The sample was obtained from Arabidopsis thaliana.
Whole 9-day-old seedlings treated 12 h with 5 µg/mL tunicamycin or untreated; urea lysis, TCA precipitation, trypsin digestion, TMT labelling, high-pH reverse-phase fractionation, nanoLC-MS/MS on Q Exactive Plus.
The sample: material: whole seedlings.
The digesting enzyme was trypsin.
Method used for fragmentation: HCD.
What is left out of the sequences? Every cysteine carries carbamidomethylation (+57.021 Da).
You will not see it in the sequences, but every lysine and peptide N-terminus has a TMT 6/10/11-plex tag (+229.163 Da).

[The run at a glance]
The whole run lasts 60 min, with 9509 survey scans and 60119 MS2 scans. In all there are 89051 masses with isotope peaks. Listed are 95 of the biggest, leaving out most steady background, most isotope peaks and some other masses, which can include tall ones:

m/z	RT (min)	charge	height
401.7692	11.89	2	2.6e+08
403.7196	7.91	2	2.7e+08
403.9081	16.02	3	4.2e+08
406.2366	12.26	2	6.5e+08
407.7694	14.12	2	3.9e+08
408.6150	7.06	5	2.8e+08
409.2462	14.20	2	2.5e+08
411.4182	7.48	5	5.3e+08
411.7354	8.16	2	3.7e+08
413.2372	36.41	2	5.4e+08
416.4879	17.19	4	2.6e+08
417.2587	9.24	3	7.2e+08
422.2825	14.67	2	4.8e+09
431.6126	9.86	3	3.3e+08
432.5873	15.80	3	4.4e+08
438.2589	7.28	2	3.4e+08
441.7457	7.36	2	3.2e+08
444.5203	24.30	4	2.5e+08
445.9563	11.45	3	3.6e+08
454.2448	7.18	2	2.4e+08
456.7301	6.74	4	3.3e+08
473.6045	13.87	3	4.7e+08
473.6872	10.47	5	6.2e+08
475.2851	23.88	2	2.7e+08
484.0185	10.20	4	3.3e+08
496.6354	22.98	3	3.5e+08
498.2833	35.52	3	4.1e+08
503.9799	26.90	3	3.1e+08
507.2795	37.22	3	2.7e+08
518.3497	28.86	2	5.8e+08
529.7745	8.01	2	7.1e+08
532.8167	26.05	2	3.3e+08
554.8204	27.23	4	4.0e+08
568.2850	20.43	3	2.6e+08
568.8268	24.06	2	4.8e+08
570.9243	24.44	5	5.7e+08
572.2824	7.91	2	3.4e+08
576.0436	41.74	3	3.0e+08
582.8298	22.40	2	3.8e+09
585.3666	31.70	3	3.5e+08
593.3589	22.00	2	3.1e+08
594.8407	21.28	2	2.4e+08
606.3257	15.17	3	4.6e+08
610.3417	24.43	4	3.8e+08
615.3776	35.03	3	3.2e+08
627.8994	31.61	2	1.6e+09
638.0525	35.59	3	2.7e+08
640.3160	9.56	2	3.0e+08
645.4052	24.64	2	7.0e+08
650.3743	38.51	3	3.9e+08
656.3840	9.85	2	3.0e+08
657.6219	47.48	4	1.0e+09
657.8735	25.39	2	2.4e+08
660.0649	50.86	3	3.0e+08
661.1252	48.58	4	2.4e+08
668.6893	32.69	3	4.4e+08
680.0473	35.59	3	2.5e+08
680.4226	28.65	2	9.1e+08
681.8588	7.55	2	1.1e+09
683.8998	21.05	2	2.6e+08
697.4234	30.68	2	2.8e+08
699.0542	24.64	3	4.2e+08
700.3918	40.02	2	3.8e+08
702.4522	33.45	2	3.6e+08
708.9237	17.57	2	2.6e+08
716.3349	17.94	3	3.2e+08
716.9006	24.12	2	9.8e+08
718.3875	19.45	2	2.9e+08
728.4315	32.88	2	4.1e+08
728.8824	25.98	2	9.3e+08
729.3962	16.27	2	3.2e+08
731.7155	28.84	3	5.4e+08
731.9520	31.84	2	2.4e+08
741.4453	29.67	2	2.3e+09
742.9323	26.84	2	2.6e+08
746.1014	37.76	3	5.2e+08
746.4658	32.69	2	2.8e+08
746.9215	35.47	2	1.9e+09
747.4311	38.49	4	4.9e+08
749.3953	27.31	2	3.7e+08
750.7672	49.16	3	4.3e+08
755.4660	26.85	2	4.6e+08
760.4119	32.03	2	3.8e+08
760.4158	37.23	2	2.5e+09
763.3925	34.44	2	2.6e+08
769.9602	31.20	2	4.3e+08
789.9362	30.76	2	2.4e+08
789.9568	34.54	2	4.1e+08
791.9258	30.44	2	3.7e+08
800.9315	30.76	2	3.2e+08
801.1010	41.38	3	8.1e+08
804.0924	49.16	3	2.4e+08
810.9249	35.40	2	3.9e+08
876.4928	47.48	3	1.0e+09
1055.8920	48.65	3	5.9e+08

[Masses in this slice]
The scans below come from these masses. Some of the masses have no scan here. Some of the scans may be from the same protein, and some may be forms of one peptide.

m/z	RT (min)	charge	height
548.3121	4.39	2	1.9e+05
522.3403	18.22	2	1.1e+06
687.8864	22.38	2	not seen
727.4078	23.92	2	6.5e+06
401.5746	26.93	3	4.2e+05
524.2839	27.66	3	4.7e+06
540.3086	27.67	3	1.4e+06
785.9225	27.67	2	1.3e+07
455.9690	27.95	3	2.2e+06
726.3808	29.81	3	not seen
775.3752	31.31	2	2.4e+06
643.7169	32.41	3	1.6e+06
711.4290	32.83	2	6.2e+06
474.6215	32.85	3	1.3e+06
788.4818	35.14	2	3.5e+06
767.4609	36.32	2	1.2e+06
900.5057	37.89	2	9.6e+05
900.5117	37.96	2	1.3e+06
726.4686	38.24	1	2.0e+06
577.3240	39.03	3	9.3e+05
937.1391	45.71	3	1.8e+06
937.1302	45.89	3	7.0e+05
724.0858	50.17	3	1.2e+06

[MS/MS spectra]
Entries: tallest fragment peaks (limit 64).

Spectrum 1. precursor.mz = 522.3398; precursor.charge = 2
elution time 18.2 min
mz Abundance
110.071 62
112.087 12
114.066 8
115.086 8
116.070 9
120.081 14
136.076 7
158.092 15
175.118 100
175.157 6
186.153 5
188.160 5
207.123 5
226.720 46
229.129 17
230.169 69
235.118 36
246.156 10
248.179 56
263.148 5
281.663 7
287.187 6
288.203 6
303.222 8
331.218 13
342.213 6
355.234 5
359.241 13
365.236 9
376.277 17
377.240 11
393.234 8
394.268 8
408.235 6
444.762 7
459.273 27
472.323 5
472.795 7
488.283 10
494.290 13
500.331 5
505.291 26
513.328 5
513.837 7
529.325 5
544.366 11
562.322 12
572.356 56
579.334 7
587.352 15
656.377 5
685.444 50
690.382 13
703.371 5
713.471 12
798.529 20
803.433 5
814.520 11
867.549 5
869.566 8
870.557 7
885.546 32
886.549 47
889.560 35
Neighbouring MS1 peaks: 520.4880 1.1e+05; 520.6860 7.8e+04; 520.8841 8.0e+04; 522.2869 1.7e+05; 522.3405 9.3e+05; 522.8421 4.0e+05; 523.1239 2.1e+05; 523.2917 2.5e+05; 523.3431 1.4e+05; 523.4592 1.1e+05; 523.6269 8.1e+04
Peak annotations:
imm. R-NH3	112.087
y1-NH3	158.092
y1	175.118
y2-NH3	229.129
cleaved tag	230.169
y2	246.156
a1	303.222
b1	331.218
y3-NH3	342.213
int(QII)	355.234
y3	359.241
b2	459.273
y4	472.323
a3	544.366
b3	572.356
b4	685.444
y6	713.471
b5	798.529
b6	869.566
b6 isotope	870.557
Top candidate: TQIILAR, fairly confident, 95% or TQLILAR, doubtful, 5%
The sequence fits with Ile and with Leu.
Source protein: Magnesium-chelatase subunit ChlD, chloroplastic (CHLD, Q9SJE1)

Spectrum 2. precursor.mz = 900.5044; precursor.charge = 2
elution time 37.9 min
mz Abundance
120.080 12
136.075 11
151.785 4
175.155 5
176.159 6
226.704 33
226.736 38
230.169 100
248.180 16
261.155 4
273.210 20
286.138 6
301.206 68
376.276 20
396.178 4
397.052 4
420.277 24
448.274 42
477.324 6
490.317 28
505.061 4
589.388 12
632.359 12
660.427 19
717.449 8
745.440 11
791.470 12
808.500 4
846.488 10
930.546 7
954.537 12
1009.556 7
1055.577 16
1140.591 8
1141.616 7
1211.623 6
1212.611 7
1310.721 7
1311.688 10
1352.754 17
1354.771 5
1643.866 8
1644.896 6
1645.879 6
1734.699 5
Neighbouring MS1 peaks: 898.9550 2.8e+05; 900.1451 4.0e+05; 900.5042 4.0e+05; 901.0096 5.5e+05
Peak annotations:
imm. F	120.080
imm. Y	136.075
cleaved tag	230.169
a1	273.210
b1	301.206
y1	376.276
a2	420.277
b2	448.274
y2	490.317
y3	589.388
b4	632.359
y4	660.427
a5	717.449
b5	745.440
y5	791.470
b6	846.488
y6	954.537
b7	1009.556
y7	1055.577
b8	1140.591
b9	1211.623
b9 isotope	1212.611
b10	1310.721
y10	1352.754
Top candidate: AFPSITYMAVNK, confident, 99%
Source protein: Methylenetetrahydrofolate reductase (NADH) 1 (MTHFR1, Q9SE60)

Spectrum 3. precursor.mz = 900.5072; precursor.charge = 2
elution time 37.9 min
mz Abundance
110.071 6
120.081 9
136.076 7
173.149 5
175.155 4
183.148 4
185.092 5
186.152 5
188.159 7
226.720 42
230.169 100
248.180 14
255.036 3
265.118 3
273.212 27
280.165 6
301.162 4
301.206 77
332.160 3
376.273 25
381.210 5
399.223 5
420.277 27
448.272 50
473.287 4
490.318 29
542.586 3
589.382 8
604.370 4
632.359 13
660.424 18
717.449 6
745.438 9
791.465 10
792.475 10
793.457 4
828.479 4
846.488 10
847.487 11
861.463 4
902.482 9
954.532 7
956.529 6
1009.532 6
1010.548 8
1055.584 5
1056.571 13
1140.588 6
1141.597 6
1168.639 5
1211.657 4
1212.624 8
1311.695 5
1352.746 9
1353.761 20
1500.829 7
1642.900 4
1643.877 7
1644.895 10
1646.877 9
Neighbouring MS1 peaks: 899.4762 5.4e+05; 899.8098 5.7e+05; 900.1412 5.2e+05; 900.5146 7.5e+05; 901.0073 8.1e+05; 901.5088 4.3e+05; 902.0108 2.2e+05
The same precursor as scan 2 and at about the same time. Recurring here: scan 2's y1, y2, y3, y4, y5, y6, y7 and y10.
Peak annotations:
imm. F	120.081
imm. Y	136.076
int(PS)	185.092
cleaved tag	230.169
int(TY)	265.118
a1	273.212
b1	301.206
int(FPS)	332.160
y1	376.273
int(PSIT)	399.223
a2	420.277
b2	448.272
y2-NH3	473.287
y2	490.318
y3	589.382
a4	604.370
b4	632.359
y4	660.424
a5	717.449
b5	745.438
y5	791.465
b6-H2O	828.479
b6	846.488
b6 isotope	847.487
y6	954.532
b7	1009.532
b7 isotope	1010.548
y7	1055.584
b8	1140.588
b8 isotope	1141.597
y8	1168.639
b9	1211.657
y10	1352.746
Top candidate: AFPSITYMAVNK, confident, 99%
Source protein: Methylenetetrahydrofolate reductase (NADH) 1 (MTHFR1, Q9SE60)

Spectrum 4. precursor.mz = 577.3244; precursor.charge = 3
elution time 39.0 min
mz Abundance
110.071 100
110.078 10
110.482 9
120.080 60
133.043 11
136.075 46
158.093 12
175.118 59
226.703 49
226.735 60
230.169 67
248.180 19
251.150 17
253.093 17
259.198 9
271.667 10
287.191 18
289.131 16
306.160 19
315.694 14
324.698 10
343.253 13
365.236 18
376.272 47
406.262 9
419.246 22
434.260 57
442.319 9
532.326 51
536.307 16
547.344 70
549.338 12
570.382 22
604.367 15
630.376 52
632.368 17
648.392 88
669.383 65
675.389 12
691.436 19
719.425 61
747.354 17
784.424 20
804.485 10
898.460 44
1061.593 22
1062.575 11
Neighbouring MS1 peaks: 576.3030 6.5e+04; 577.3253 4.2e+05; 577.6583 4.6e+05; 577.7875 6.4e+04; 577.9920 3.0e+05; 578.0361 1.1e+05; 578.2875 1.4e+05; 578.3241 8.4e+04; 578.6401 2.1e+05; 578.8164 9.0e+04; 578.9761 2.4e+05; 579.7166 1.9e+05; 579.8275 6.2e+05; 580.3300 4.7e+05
Peak annotations:
imm. H	110.071
imm. F	120.080
y1-NH3	158.093
y1	175.118
cleaved tag	230.169
int(HL)	251.150
int(DH)	253.093
a1	259.198
b1	287.191
y2-NH3	289.131
y2	306.160
a2	406.262
y3	419.246
b2	434.260
y4	532.326
b3	547.344
b4-H2O	630.376
b4	648.392
y5	669.383
a5	691.436
b5	719.425
y6	784.424
y7	898.460
b8	1061.593
Top candidate: GFLTALNDHLLMR, confident, 99%
Source protein: Protein SIEVE ELEMENT OCCLUSION A (SEOA, Q93XX2)

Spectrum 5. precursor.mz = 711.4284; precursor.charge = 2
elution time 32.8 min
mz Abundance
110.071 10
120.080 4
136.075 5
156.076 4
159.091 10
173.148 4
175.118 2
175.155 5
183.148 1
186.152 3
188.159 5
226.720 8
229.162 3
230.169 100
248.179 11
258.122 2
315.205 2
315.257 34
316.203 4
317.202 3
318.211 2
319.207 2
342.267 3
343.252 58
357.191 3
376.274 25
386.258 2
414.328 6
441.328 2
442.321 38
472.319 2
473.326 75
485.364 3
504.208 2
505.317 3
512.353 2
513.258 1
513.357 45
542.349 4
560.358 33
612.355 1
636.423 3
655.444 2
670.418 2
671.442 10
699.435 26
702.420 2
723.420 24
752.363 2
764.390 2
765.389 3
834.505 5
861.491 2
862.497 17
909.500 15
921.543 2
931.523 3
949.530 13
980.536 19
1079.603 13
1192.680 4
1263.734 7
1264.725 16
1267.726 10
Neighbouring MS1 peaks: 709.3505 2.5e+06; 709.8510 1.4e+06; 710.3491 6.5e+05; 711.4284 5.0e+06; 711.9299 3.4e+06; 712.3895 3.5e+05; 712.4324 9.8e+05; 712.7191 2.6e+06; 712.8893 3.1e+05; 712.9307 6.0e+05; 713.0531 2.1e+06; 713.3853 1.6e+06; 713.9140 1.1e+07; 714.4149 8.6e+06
Peak annotations:
imm. Y	136.075
imm. W	159.091
cleaved tag	230.169
int(AW)	258.122
a1	315.257
b1	343.252
int(VAW)	357.191
y1	376.274
a2	414.328
b2	442.321
y2	473.326
a3	485.364
b3	513.357
y3-H2O	542.349
y3	560.358
a4	671.442
b4	699.435
prec-H2O++	702.420
y4	723.420
a5	834.505
b5	862.497
y5	909.500
a6	921.543
b6-H2O	931.523
b6	949.530
y6	980.536
y7	1079.603
Top candidate: IVAWYSPK, confident, 99%
Source protein: Expressed protein (At2g44640, O80503)

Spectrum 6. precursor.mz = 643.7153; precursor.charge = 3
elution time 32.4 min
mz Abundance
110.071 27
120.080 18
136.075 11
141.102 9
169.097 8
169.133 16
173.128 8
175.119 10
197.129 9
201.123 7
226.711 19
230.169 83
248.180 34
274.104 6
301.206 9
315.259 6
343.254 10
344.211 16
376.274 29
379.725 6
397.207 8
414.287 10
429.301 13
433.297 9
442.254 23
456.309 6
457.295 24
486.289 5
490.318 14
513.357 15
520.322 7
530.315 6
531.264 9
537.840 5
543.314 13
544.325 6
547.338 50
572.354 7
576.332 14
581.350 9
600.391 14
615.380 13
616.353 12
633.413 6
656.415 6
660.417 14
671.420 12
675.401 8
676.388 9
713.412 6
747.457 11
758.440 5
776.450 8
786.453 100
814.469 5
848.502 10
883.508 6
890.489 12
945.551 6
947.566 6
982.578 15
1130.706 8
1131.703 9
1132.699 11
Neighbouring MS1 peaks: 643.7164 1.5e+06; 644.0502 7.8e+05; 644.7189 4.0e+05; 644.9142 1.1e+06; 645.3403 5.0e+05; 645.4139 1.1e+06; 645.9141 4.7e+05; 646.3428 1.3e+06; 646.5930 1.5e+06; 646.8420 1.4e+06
Peak annotations:
cleaved tag	230.169
int(SAD)	274.104
b1	301.206
y1	376.274
b2	414.287
y2	490.318
b3	513.357
y3-NH3	530.315
y3	547.338
y9++	572.354
b4	600.391
y4	660.417
b5	671.420
y5	747.457
y13++	758.440
b6	786.453
y6	848.502
b7	883.508
y7	947.566
b8	982.578
Top candidate: ALVSADPVVTSIGNK, confident, 99%
Source protein: Beta-galactosidase 3 (BGAL3, Q9SCV9)

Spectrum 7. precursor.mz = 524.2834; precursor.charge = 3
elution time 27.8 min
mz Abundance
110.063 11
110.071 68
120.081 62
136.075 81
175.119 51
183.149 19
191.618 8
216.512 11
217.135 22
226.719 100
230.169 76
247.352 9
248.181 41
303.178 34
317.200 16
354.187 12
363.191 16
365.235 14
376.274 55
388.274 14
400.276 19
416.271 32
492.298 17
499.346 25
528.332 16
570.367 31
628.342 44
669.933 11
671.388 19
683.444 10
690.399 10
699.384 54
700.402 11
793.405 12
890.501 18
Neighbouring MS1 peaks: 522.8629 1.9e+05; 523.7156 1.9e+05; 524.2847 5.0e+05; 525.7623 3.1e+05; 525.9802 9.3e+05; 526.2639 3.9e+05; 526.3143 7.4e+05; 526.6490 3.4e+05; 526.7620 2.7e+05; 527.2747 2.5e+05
Peak annotations:
imm. F	120.081
y1	175.119
cleaved tag	230.169
y3	303.178
b1	317.200
a2	388.274
b2	416.271
y6	628.342
a5	671.388
b5	699.384
Top candidate: SVPGEPFPLDGAR, fairly confident, 95%
Source protein: Expressed protein (At2g44640, O80503)

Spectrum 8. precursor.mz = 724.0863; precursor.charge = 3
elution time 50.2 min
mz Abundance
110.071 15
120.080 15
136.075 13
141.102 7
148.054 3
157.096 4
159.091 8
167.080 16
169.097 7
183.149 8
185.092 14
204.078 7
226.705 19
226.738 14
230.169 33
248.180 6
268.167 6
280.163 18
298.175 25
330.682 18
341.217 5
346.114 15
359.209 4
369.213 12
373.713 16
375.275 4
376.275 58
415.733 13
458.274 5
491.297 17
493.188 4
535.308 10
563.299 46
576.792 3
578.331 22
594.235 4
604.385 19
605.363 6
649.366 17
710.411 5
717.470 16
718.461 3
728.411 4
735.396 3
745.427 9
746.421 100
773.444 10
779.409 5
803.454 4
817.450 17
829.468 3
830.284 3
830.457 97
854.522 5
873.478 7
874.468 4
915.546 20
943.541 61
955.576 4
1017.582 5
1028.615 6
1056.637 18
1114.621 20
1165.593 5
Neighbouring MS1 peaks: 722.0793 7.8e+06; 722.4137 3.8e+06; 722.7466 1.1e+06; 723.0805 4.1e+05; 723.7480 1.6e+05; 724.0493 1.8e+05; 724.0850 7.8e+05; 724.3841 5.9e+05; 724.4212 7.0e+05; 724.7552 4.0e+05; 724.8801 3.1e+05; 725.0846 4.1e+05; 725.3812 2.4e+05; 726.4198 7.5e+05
Peak annotations:
imm. F	120.080
int(AP-CO)	141.102
int(PS-CO)	157.096
int(PS-H2O)	167.080
int(AP)	169.097
int(PS)	185.092
cleaved tag	230.169
int(PLG)	268.167
int(IPS-H2O)	280.163
int(IPS)	298.175
b1	359.209
int(PSLA)	369.213
y5++	373.713
y1	376.275
y2	491.297
a3	535.308
b3	563.299
y3	578.331
y10-H2O++	605.363
y4	649.366
y5-H2O	728.411
y5	746.421
b5	773.444
y6	817.450
b6	830.457
a7	915.546
b7	943.541
y8	1017.582
a8	1028.615
b8	1056.637
y9	1114.621
Top candidate: EGFPLGIIPSLAPASDK, confident, 99%
Source protein: Expressed protein (At2g44640, O80503)

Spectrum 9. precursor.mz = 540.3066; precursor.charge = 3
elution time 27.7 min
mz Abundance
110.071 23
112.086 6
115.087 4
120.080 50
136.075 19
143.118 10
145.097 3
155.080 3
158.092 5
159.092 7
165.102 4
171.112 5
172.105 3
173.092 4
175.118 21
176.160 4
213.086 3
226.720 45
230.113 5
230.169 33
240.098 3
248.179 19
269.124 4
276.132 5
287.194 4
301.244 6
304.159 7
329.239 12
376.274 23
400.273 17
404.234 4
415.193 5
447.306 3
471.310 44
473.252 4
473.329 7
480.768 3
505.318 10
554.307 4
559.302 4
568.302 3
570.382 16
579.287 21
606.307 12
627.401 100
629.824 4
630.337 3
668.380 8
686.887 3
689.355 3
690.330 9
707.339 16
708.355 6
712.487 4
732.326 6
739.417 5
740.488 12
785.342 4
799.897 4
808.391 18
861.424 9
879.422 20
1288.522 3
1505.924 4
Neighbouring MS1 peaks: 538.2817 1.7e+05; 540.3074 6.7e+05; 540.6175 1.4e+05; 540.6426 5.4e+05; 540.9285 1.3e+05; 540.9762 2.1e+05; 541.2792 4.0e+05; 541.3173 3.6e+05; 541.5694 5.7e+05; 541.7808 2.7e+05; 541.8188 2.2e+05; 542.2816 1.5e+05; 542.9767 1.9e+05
Peak annotations:
imm. R-NH3	112.086
imm. F	120.080
int(AV-CO)	143.118
int(AT-CO)	145.097
int(AT-H2O)	155.080
y1-NH3	158.092
int(AV)	171.112
int(AT)	173.092
y1	175.118
int(TQ)	230.113
cleaved tag	230.169
int(QF)	276.132
a1	301.244
y2	304.159
b1	329.239
b2	400.273
y3-NH3	415.193
b3	471.310
b4	570.382
y4	579.287
b5	627.401
y5-NH3	690.330
y5	707.339
a6	712.487
b6	740.488
y6	808.391
y7-H2O	861.424
y7	879.422
Top candidate: VAAVGIATQFQER, confident, 99%
Source protein: Magnesium-chelatase subunit ChlD, chloroplastic (CHLD, Q9SJE1)

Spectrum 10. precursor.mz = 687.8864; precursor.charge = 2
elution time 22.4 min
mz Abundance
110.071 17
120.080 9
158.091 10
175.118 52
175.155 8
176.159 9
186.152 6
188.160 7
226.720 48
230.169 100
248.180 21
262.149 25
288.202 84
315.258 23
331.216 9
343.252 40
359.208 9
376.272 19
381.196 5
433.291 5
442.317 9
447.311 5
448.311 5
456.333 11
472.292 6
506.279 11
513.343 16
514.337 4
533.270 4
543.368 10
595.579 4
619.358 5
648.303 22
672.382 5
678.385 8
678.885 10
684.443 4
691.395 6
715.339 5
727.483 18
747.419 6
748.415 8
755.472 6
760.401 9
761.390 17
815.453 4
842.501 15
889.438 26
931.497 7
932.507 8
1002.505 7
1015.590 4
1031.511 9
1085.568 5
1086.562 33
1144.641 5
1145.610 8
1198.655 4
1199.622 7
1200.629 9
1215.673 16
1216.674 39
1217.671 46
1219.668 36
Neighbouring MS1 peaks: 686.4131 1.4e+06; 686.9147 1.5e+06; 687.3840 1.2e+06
Peak annotations:
y1-NH3	158.091
y1	175.118
cleaved tag	230.169
b3	533.270
b4	648.303
prec-H2O++	678.885
y6	727.483
b5	761.390
y7	842.501
b6	889.438
b7	1002.505
b9	1200.629
Top candidate: STDDLQIVVR, leaning, 80%
Source protein: Replication protein A 14 kDa subunit A (RPA3A, Q9LXK1), if the peptide is right

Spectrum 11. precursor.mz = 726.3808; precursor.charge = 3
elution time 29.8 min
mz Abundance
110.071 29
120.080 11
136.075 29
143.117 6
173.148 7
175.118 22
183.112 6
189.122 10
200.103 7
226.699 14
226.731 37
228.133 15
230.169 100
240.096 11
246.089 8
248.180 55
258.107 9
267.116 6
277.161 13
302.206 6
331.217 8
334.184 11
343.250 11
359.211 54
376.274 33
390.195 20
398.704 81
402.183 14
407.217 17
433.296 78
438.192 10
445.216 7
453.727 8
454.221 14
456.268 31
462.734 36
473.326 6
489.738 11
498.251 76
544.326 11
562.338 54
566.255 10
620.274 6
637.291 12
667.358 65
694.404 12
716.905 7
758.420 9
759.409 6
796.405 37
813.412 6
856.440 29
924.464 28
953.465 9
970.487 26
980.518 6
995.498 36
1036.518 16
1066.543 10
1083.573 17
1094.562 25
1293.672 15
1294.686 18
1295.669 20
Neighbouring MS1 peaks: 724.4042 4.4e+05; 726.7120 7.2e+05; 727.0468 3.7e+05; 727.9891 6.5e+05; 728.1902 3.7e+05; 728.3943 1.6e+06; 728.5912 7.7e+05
Peak annotations:
imm. Y	136.075
int(QA)	200.103
int(LN)	228.133
cleaved tag	230.169
int(EQ-H2O)	240.096
int(NM)	246.089
int(EQ)	258.107
a1	331.217
b1	359.211
y1	376.274
y2	433.296
int(PPNE)	438.192
b2	456.268
y3-H2O	544.326
y3	562.338
int(PPNEQ)	566.255
int(PPNEQA)	637.291
b4	667.358
b5	796.405
y5	856.440
b6	924.464
y6-NH3	953.465
y6	970.487
b7	995.498
y7-NH3	1066.543
y7	1083.573
b8	1094.562
Top candidate: EPPNEQAVLNMYEGK, confident, 99%
Source protein: Prefoldin subunit 2 (PFD2, Q9LJ98)

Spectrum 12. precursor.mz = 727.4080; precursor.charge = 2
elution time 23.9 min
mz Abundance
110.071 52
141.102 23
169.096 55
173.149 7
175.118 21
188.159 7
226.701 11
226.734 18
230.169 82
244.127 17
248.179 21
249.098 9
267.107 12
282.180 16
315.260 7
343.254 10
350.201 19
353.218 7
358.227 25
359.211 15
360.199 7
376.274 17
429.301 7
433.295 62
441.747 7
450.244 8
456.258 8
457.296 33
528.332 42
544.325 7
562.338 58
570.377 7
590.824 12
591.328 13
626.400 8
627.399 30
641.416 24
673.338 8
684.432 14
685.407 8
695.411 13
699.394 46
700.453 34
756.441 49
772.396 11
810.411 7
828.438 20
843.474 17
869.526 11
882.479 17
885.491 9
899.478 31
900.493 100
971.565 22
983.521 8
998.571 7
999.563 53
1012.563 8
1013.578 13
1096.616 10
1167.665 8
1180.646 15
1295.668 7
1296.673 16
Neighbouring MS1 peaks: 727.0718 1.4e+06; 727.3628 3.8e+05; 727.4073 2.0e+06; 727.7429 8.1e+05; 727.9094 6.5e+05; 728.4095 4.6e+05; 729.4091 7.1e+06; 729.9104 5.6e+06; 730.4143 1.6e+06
Peak annotations:
y1	175.118
cleaved tag	230.169
y3	359.211
y4	456.258
b5	673.338
b6	772.396
b7	885.491
b8	998.571
y11	1167.665
Top candidate: GDAAEVLLPPSR, fairly confident, 85%
Source protein: Magnesium-chelatase subunit ChlD, chloroplastic (CHLD, Q9SJE1)
Likely also present: QVALDSGVPAIAEHEGK, 3+, precursor 727.07. Ions: y1 376.274, y2 433.295, b2 457.296, b3 528.332, y3 562.338, b4 641.416, y4 699.394, b5 756.441, y5 828.438, b6 843.474, y6 899.478, b7 900.493, b8 999.563, y7 1012.563, b9 1096.616, y9 1180.646

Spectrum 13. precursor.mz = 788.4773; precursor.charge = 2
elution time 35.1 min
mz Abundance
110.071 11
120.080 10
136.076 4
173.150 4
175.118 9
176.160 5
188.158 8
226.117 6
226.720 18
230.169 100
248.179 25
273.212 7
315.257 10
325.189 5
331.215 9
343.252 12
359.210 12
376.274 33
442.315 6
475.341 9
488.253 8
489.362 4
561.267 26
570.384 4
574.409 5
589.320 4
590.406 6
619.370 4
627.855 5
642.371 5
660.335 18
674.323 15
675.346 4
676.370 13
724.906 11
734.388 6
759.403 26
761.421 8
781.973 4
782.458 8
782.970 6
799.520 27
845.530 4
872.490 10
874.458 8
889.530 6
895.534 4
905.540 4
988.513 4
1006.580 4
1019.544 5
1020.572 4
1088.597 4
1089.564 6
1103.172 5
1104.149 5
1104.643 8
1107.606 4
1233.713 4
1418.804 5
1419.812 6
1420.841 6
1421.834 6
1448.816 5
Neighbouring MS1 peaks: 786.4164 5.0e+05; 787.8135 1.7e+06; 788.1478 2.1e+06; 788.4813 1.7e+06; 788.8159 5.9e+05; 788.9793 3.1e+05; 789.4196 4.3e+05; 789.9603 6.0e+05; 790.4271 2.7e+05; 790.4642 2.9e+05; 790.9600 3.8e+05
Peak annotations:
cleaved tag	230.169
a1	315.257
b1	343.252
y1	376.274
b2	442.315
y2	489.362
b3	570.384
y3	590.406
y5	905.540
y6	1006.580
y8	1233.713
Top candidate: IVQTWETLK, fairly confident, 90%
Source protein: F19K23.4 protein (MTERF24, O04576)
Likely also present: ESDVVIFSVKPQVVK, 3+, precursor 787.81. Ions: y2 475.341, b3 561.267, y3 574.409, b4 660.335, b5 759.403, y5 799.520, b6 872.490

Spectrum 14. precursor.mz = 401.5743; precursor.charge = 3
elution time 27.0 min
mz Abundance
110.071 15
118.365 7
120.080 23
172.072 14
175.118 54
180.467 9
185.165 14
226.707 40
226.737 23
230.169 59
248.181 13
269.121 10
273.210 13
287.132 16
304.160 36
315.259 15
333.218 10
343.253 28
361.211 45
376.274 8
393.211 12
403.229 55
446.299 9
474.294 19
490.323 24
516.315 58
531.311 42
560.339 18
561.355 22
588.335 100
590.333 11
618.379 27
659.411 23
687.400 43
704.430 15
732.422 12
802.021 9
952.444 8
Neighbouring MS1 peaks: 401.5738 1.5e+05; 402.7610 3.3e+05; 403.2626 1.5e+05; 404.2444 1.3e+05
Peak annotations:
y1	175.118
cleaved tag	230.169
y2-NH3	287.132
y2	304.160
a1	333.218
b1	361.211
y3	403.229
a2	446.299
b2	474.294
y4	516.315
b3	531.311
a4	560.339
b4	588.335
a5	659.411
b5	687.400
Top candidate: MIGGVLVER, confident, 99%
Source protein: Prefoldin subunit 2 (PFD2, Q9LJ98)

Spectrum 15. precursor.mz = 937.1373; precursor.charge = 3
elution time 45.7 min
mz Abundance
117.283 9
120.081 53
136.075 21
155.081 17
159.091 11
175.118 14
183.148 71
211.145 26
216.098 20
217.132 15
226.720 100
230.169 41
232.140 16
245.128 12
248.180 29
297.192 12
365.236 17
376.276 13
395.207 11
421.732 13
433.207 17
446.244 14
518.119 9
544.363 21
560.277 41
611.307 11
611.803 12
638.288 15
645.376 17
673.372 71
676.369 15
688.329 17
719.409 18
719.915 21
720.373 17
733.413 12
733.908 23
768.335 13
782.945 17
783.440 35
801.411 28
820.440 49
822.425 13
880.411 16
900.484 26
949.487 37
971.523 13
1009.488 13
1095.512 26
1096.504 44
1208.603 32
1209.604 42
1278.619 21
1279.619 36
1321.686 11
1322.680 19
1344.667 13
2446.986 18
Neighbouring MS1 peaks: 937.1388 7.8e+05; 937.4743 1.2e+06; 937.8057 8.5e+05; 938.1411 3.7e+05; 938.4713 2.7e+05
Peak annotations:
imm. F	120.081
imm. Y	136.075
y1	175.118
cleaved tag	230.169
y2	232.140
y3	395.207
b2	446.244
b3	560.277
y5	638.288
a4	645.376
b4	673.372
b5	820.440
y7	880.411
b6	949.487
y9	1095.512
y10	1208.603
y10 isotope	1209.604
b10	1278.619
y11	1321.686
Top candidate: SENLFESQGGPIILSQIENEYGR, confident, 99%
Source protein: Beta-galactosidase 3 (BGAL3, Q9SCV9)

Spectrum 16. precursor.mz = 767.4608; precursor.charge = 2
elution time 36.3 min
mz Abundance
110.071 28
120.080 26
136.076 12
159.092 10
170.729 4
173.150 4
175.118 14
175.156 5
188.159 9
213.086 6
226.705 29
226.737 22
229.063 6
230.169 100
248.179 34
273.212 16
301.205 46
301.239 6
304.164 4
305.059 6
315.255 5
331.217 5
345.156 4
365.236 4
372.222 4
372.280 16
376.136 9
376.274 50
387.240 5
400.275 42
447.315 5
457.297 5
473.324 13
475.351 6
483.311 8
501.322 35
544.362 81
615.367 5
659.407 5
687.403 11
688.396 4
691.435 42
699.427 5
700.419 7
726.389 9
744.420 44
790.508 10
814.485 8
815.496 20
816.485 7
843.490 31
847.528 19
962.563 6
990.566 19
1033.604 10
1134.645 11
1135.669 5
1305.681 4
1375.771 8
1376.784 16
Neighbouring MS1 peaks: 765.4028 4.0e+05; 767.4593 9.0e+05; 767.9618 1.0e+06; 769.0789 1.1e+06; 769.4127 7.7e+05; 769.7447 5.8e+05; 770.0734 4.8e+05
Peak annotations:
imm. F	120.080
imm. W	159.092
cleaved tag	230.169
a1	273.212
b1	301.205
int(GVF)	304.164
int(TWG)	345.156
a2	372.280
y1	376.274
y5-NH3++	387.240
b2	400.275
y2	447.315
a3	473.324
b3-H2O	483.311
b3	501.322
y3	544.362
a4	659.407
b4	687.403
b4 isotope	688.396
y4	691.435
b5	744.420
y5	790.508
a6	815.496
a6 isotope	816.485
b6	843.490
y6	847.528
a7	962.563
b7	990.566
y7	1033.604
y8	1134.645
Top candidate: AVTWGVFPAK, confident, 99%
Source protein: Methylenetetrahydrofolate reductase (NADH) 1 (MTHFR1, Q9SE60) (or a close relative)

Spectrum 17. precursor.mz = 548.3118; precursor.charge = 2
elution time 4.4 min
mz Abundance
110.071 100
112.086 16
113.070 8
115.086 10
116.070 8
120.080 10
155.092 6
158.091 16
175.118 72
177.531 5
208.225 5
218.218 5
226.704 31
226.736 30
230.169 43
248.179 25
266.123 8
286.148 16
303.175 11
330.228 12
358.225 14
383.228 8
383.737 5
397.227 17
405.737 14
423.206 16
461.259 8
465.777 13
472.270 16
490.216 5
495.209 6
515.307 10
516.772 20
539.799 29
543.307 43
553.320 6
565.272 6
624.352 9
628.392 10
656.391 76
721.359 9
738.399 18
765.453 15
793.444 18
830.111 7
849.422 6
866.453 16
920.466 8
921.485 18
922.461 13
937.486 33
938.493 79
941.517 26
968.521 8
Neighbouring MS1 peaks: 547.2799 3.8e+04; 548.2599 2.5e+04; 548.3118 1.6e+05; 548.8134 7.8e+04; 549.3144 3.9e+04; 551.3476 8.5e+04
Peak annotations:
imm. H	110.071
imm. R-NH3	112.086
y1-NH3	158.091
y1	175.118
cleaved tag	230.169
int(HQ)	266.123
y2-NH3	286.148
y2	303.175
a1	330.228
b1	358.225
b5++	397.227
y3-NH3	423.206
b6++	461.259
b2	472.270
a3	515.307
prec-NH3++	539.799
b3	543.307
y4	553.320
y5	624.352
a4	628.392
b4	656.391
y6-NH3	721.359
y6	738.399
a5	765.453
b5	793.444
b6	921.485
Top candidate: QNALHQR, confident, 99%
Source protein: Protein SIEVE ELEMENT OCCLUSION A (SEOA, Q93XX2)

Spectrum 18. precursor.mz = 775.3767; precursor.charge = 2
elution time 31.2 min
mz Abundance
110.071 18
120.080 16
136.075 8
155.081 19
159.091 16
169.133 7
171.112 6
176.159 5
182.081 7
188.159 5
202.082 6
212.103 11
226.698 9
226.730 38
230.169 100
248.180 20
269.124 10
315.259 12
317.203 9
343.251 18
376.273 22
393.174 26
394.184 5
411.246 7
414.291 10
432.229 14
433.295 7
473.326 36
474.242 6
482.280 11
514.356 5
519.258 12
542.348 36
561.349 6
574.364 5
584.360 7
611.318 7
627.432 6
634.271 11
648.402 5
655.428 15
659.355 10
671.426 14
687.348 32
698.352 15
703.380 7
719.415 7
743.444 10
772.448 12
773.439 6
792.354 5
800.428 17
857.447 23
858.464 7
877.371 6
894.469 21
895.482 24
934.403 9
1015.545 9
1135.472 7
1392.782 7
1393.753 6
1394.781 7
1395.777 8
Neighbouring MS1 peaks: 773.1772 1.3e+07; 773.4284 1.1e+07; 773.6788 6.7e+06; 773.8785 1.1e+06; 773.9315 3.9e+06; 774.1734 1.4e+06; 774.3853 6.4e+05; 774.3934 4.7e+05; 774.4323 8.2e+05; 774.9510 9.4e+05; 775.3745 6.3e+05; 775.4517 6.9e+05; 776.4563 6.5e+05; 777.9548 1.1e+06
Peak annotations:
imm. Y	136.075
imm. W	159.091
y1	182.081
cleaved tag	230.169
b1	317.203
y4	393.174
y4 isotope	394.184
b2	432.229
b3	519.258
a5	659.355
b5	687.348
b6	800.428
b7	857.447
b7 isotope	858.464
Top candidate: SDSPAIGWGGPGGY, confident, 99%
Source protein: Methylenetetrahydrofolate reductase (NADH) 1 (MTHFR1, Q9SE60)

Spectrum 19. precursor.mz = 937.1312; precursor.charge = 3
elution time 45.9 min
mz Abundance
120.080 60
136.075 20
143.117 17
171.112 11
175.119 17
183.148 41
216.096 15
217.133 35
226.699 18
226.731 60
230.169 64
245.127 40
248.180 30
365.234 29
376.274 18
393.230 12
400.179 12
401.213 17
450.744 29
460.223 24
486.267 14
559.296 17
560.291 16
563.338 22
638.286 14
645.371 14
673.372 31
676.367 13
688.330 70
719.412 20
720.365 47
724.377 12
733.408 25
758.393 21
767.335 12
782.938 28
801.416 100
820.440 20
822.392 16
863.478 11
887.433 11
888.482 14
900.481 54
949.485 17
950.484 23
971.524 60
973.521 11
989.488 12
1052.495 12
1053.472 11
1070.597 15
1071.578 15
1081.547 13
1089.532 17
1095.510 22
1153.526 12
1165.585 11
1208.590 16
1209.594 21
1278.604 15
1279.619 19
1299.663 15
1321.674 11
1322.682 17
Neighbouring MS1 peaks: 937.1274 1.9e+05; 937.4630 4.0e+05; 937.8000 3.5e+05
The same precursor as scan 15 and at about the same time. Recurring here: scan 15's b5, b6, b10, y1, y5, y9, y10 and y11.
Peak annotations:
imm. F	120.080
imm. Y	136.075
y1	175.119
cleaved tag	230.169
b3	560.291
y5	638.286
a4	645.371
b4	673.372
y6	767.335
b5	820.440
b6	949.485
y9	1095.510
y10	1208.590
y10 isotope	1209.594
b10	1278.604
b10 isotope	1279.619
y11	1321.674
y11 isotope	1322.682
Top candidate: SENLFESQGGPIILSQIENEYGR, fairly confident, 90%
Source protein: Beta-galactosidase 3 (BGAL3, Q9SCV9)

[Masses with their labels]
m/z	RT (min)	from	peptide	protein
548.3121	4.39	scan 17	QNALHQR	SEOA
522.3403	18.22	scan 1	TQIILAR	CHLD
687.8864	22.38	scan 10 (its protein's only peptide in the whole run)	STDDLQIVVR (uncertain)	RPA3A, if the peptide is right (rests on one peptide)
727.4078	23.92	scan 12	GDAAEVLLPPSR	CHLD
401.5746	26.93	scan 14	MIGGVLVER	PFD2
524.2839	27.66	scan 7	SVPGEPFPLDGAR	Expressed protein (O80503)
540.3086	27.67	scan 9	VAAVGIATQFQER	CHLD
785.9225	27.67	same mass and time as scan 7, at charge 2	SVPGEPFPLDGAR	Expressed protein (O80503)
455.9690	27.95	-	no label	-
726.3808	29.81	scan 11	EPPNEQAVLNMYEGK	PFD2
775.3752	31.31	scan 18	SDSPAIGWGGPGGY	MTHFR1
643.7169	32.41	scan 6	ALVSADPVVTSIGNK	BGAL3
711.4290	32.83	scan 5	IVAWYSPK	Expressed protein (O80503)
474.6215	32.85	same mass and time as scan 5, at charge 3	IVAWYSPK	Expressed protein (O80503)
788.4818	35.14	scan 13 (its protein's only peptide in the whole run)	IVQTWETLK	MTERF24 (rests on one peptide)
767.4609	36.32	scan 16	AVTWGVFPAK	MTHFR1 (or a close relative)
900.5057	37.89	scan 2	AFPSITYMAVNK	MTHFR1
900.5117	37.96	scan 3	AFPSITYMAVNK	MTHFR1
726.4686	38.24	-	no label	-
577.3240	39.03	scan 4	GFLTALNDHLLMR	SEOA
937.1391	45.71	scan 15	SENLFESQGGPIILSQIENEYGR	BGAL3
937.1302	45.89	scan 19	SENLFESQGGPIILSQIENEYGR	BGAL3
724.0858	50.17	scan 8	EGFPLGIIPSLAPASDK	Expressed protein (O80503)

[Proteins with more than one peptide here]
- Scans 1, 9 and 12: 3 peptides of Magnesium-chelatase subunit ChlD, chloroplastic (CHLD, Q9SJE1). These scans cover residues 296-308, 325-331 and 602-613 of its 760 residues.
- Scans 2, 3, 16 and 18: 3 peptides of Methylenetetrahydrofolate reductase (NADH) 1 (MTHFR1, Q9SE60). These scans cover residues 450-463, 488-499 and 514-523 of its 592 residues. 1 of the peptides could also come from a close relative.
- Scans 4 and 17: 2 peptides of Protein SIEVE ELEMENT OCCLUSION A (SEOA, Q93XX2). These scans cover residues 297-303 and 768-780 of its 822 residues.
- Scans 5, 7 and 8: 3 peptides of Expressed protein (At2g44640, O80503). These scans cover residues 29-41, 56-72 and 431-438 of its 451 residues.
- Scans 6, 15 and 19: 2 peptides of Beta-galactosidase 3 (BGAL3, Q9SCV9). These scans cover residues 170-192 and 351-365 of its 856 residues.
- Scans 11 and 14: 2 peptides of Prefoldin subunit 2 (PFD2, Q9LJ98). These scans cover residues 12-26 and 66-74 of its 148 residues.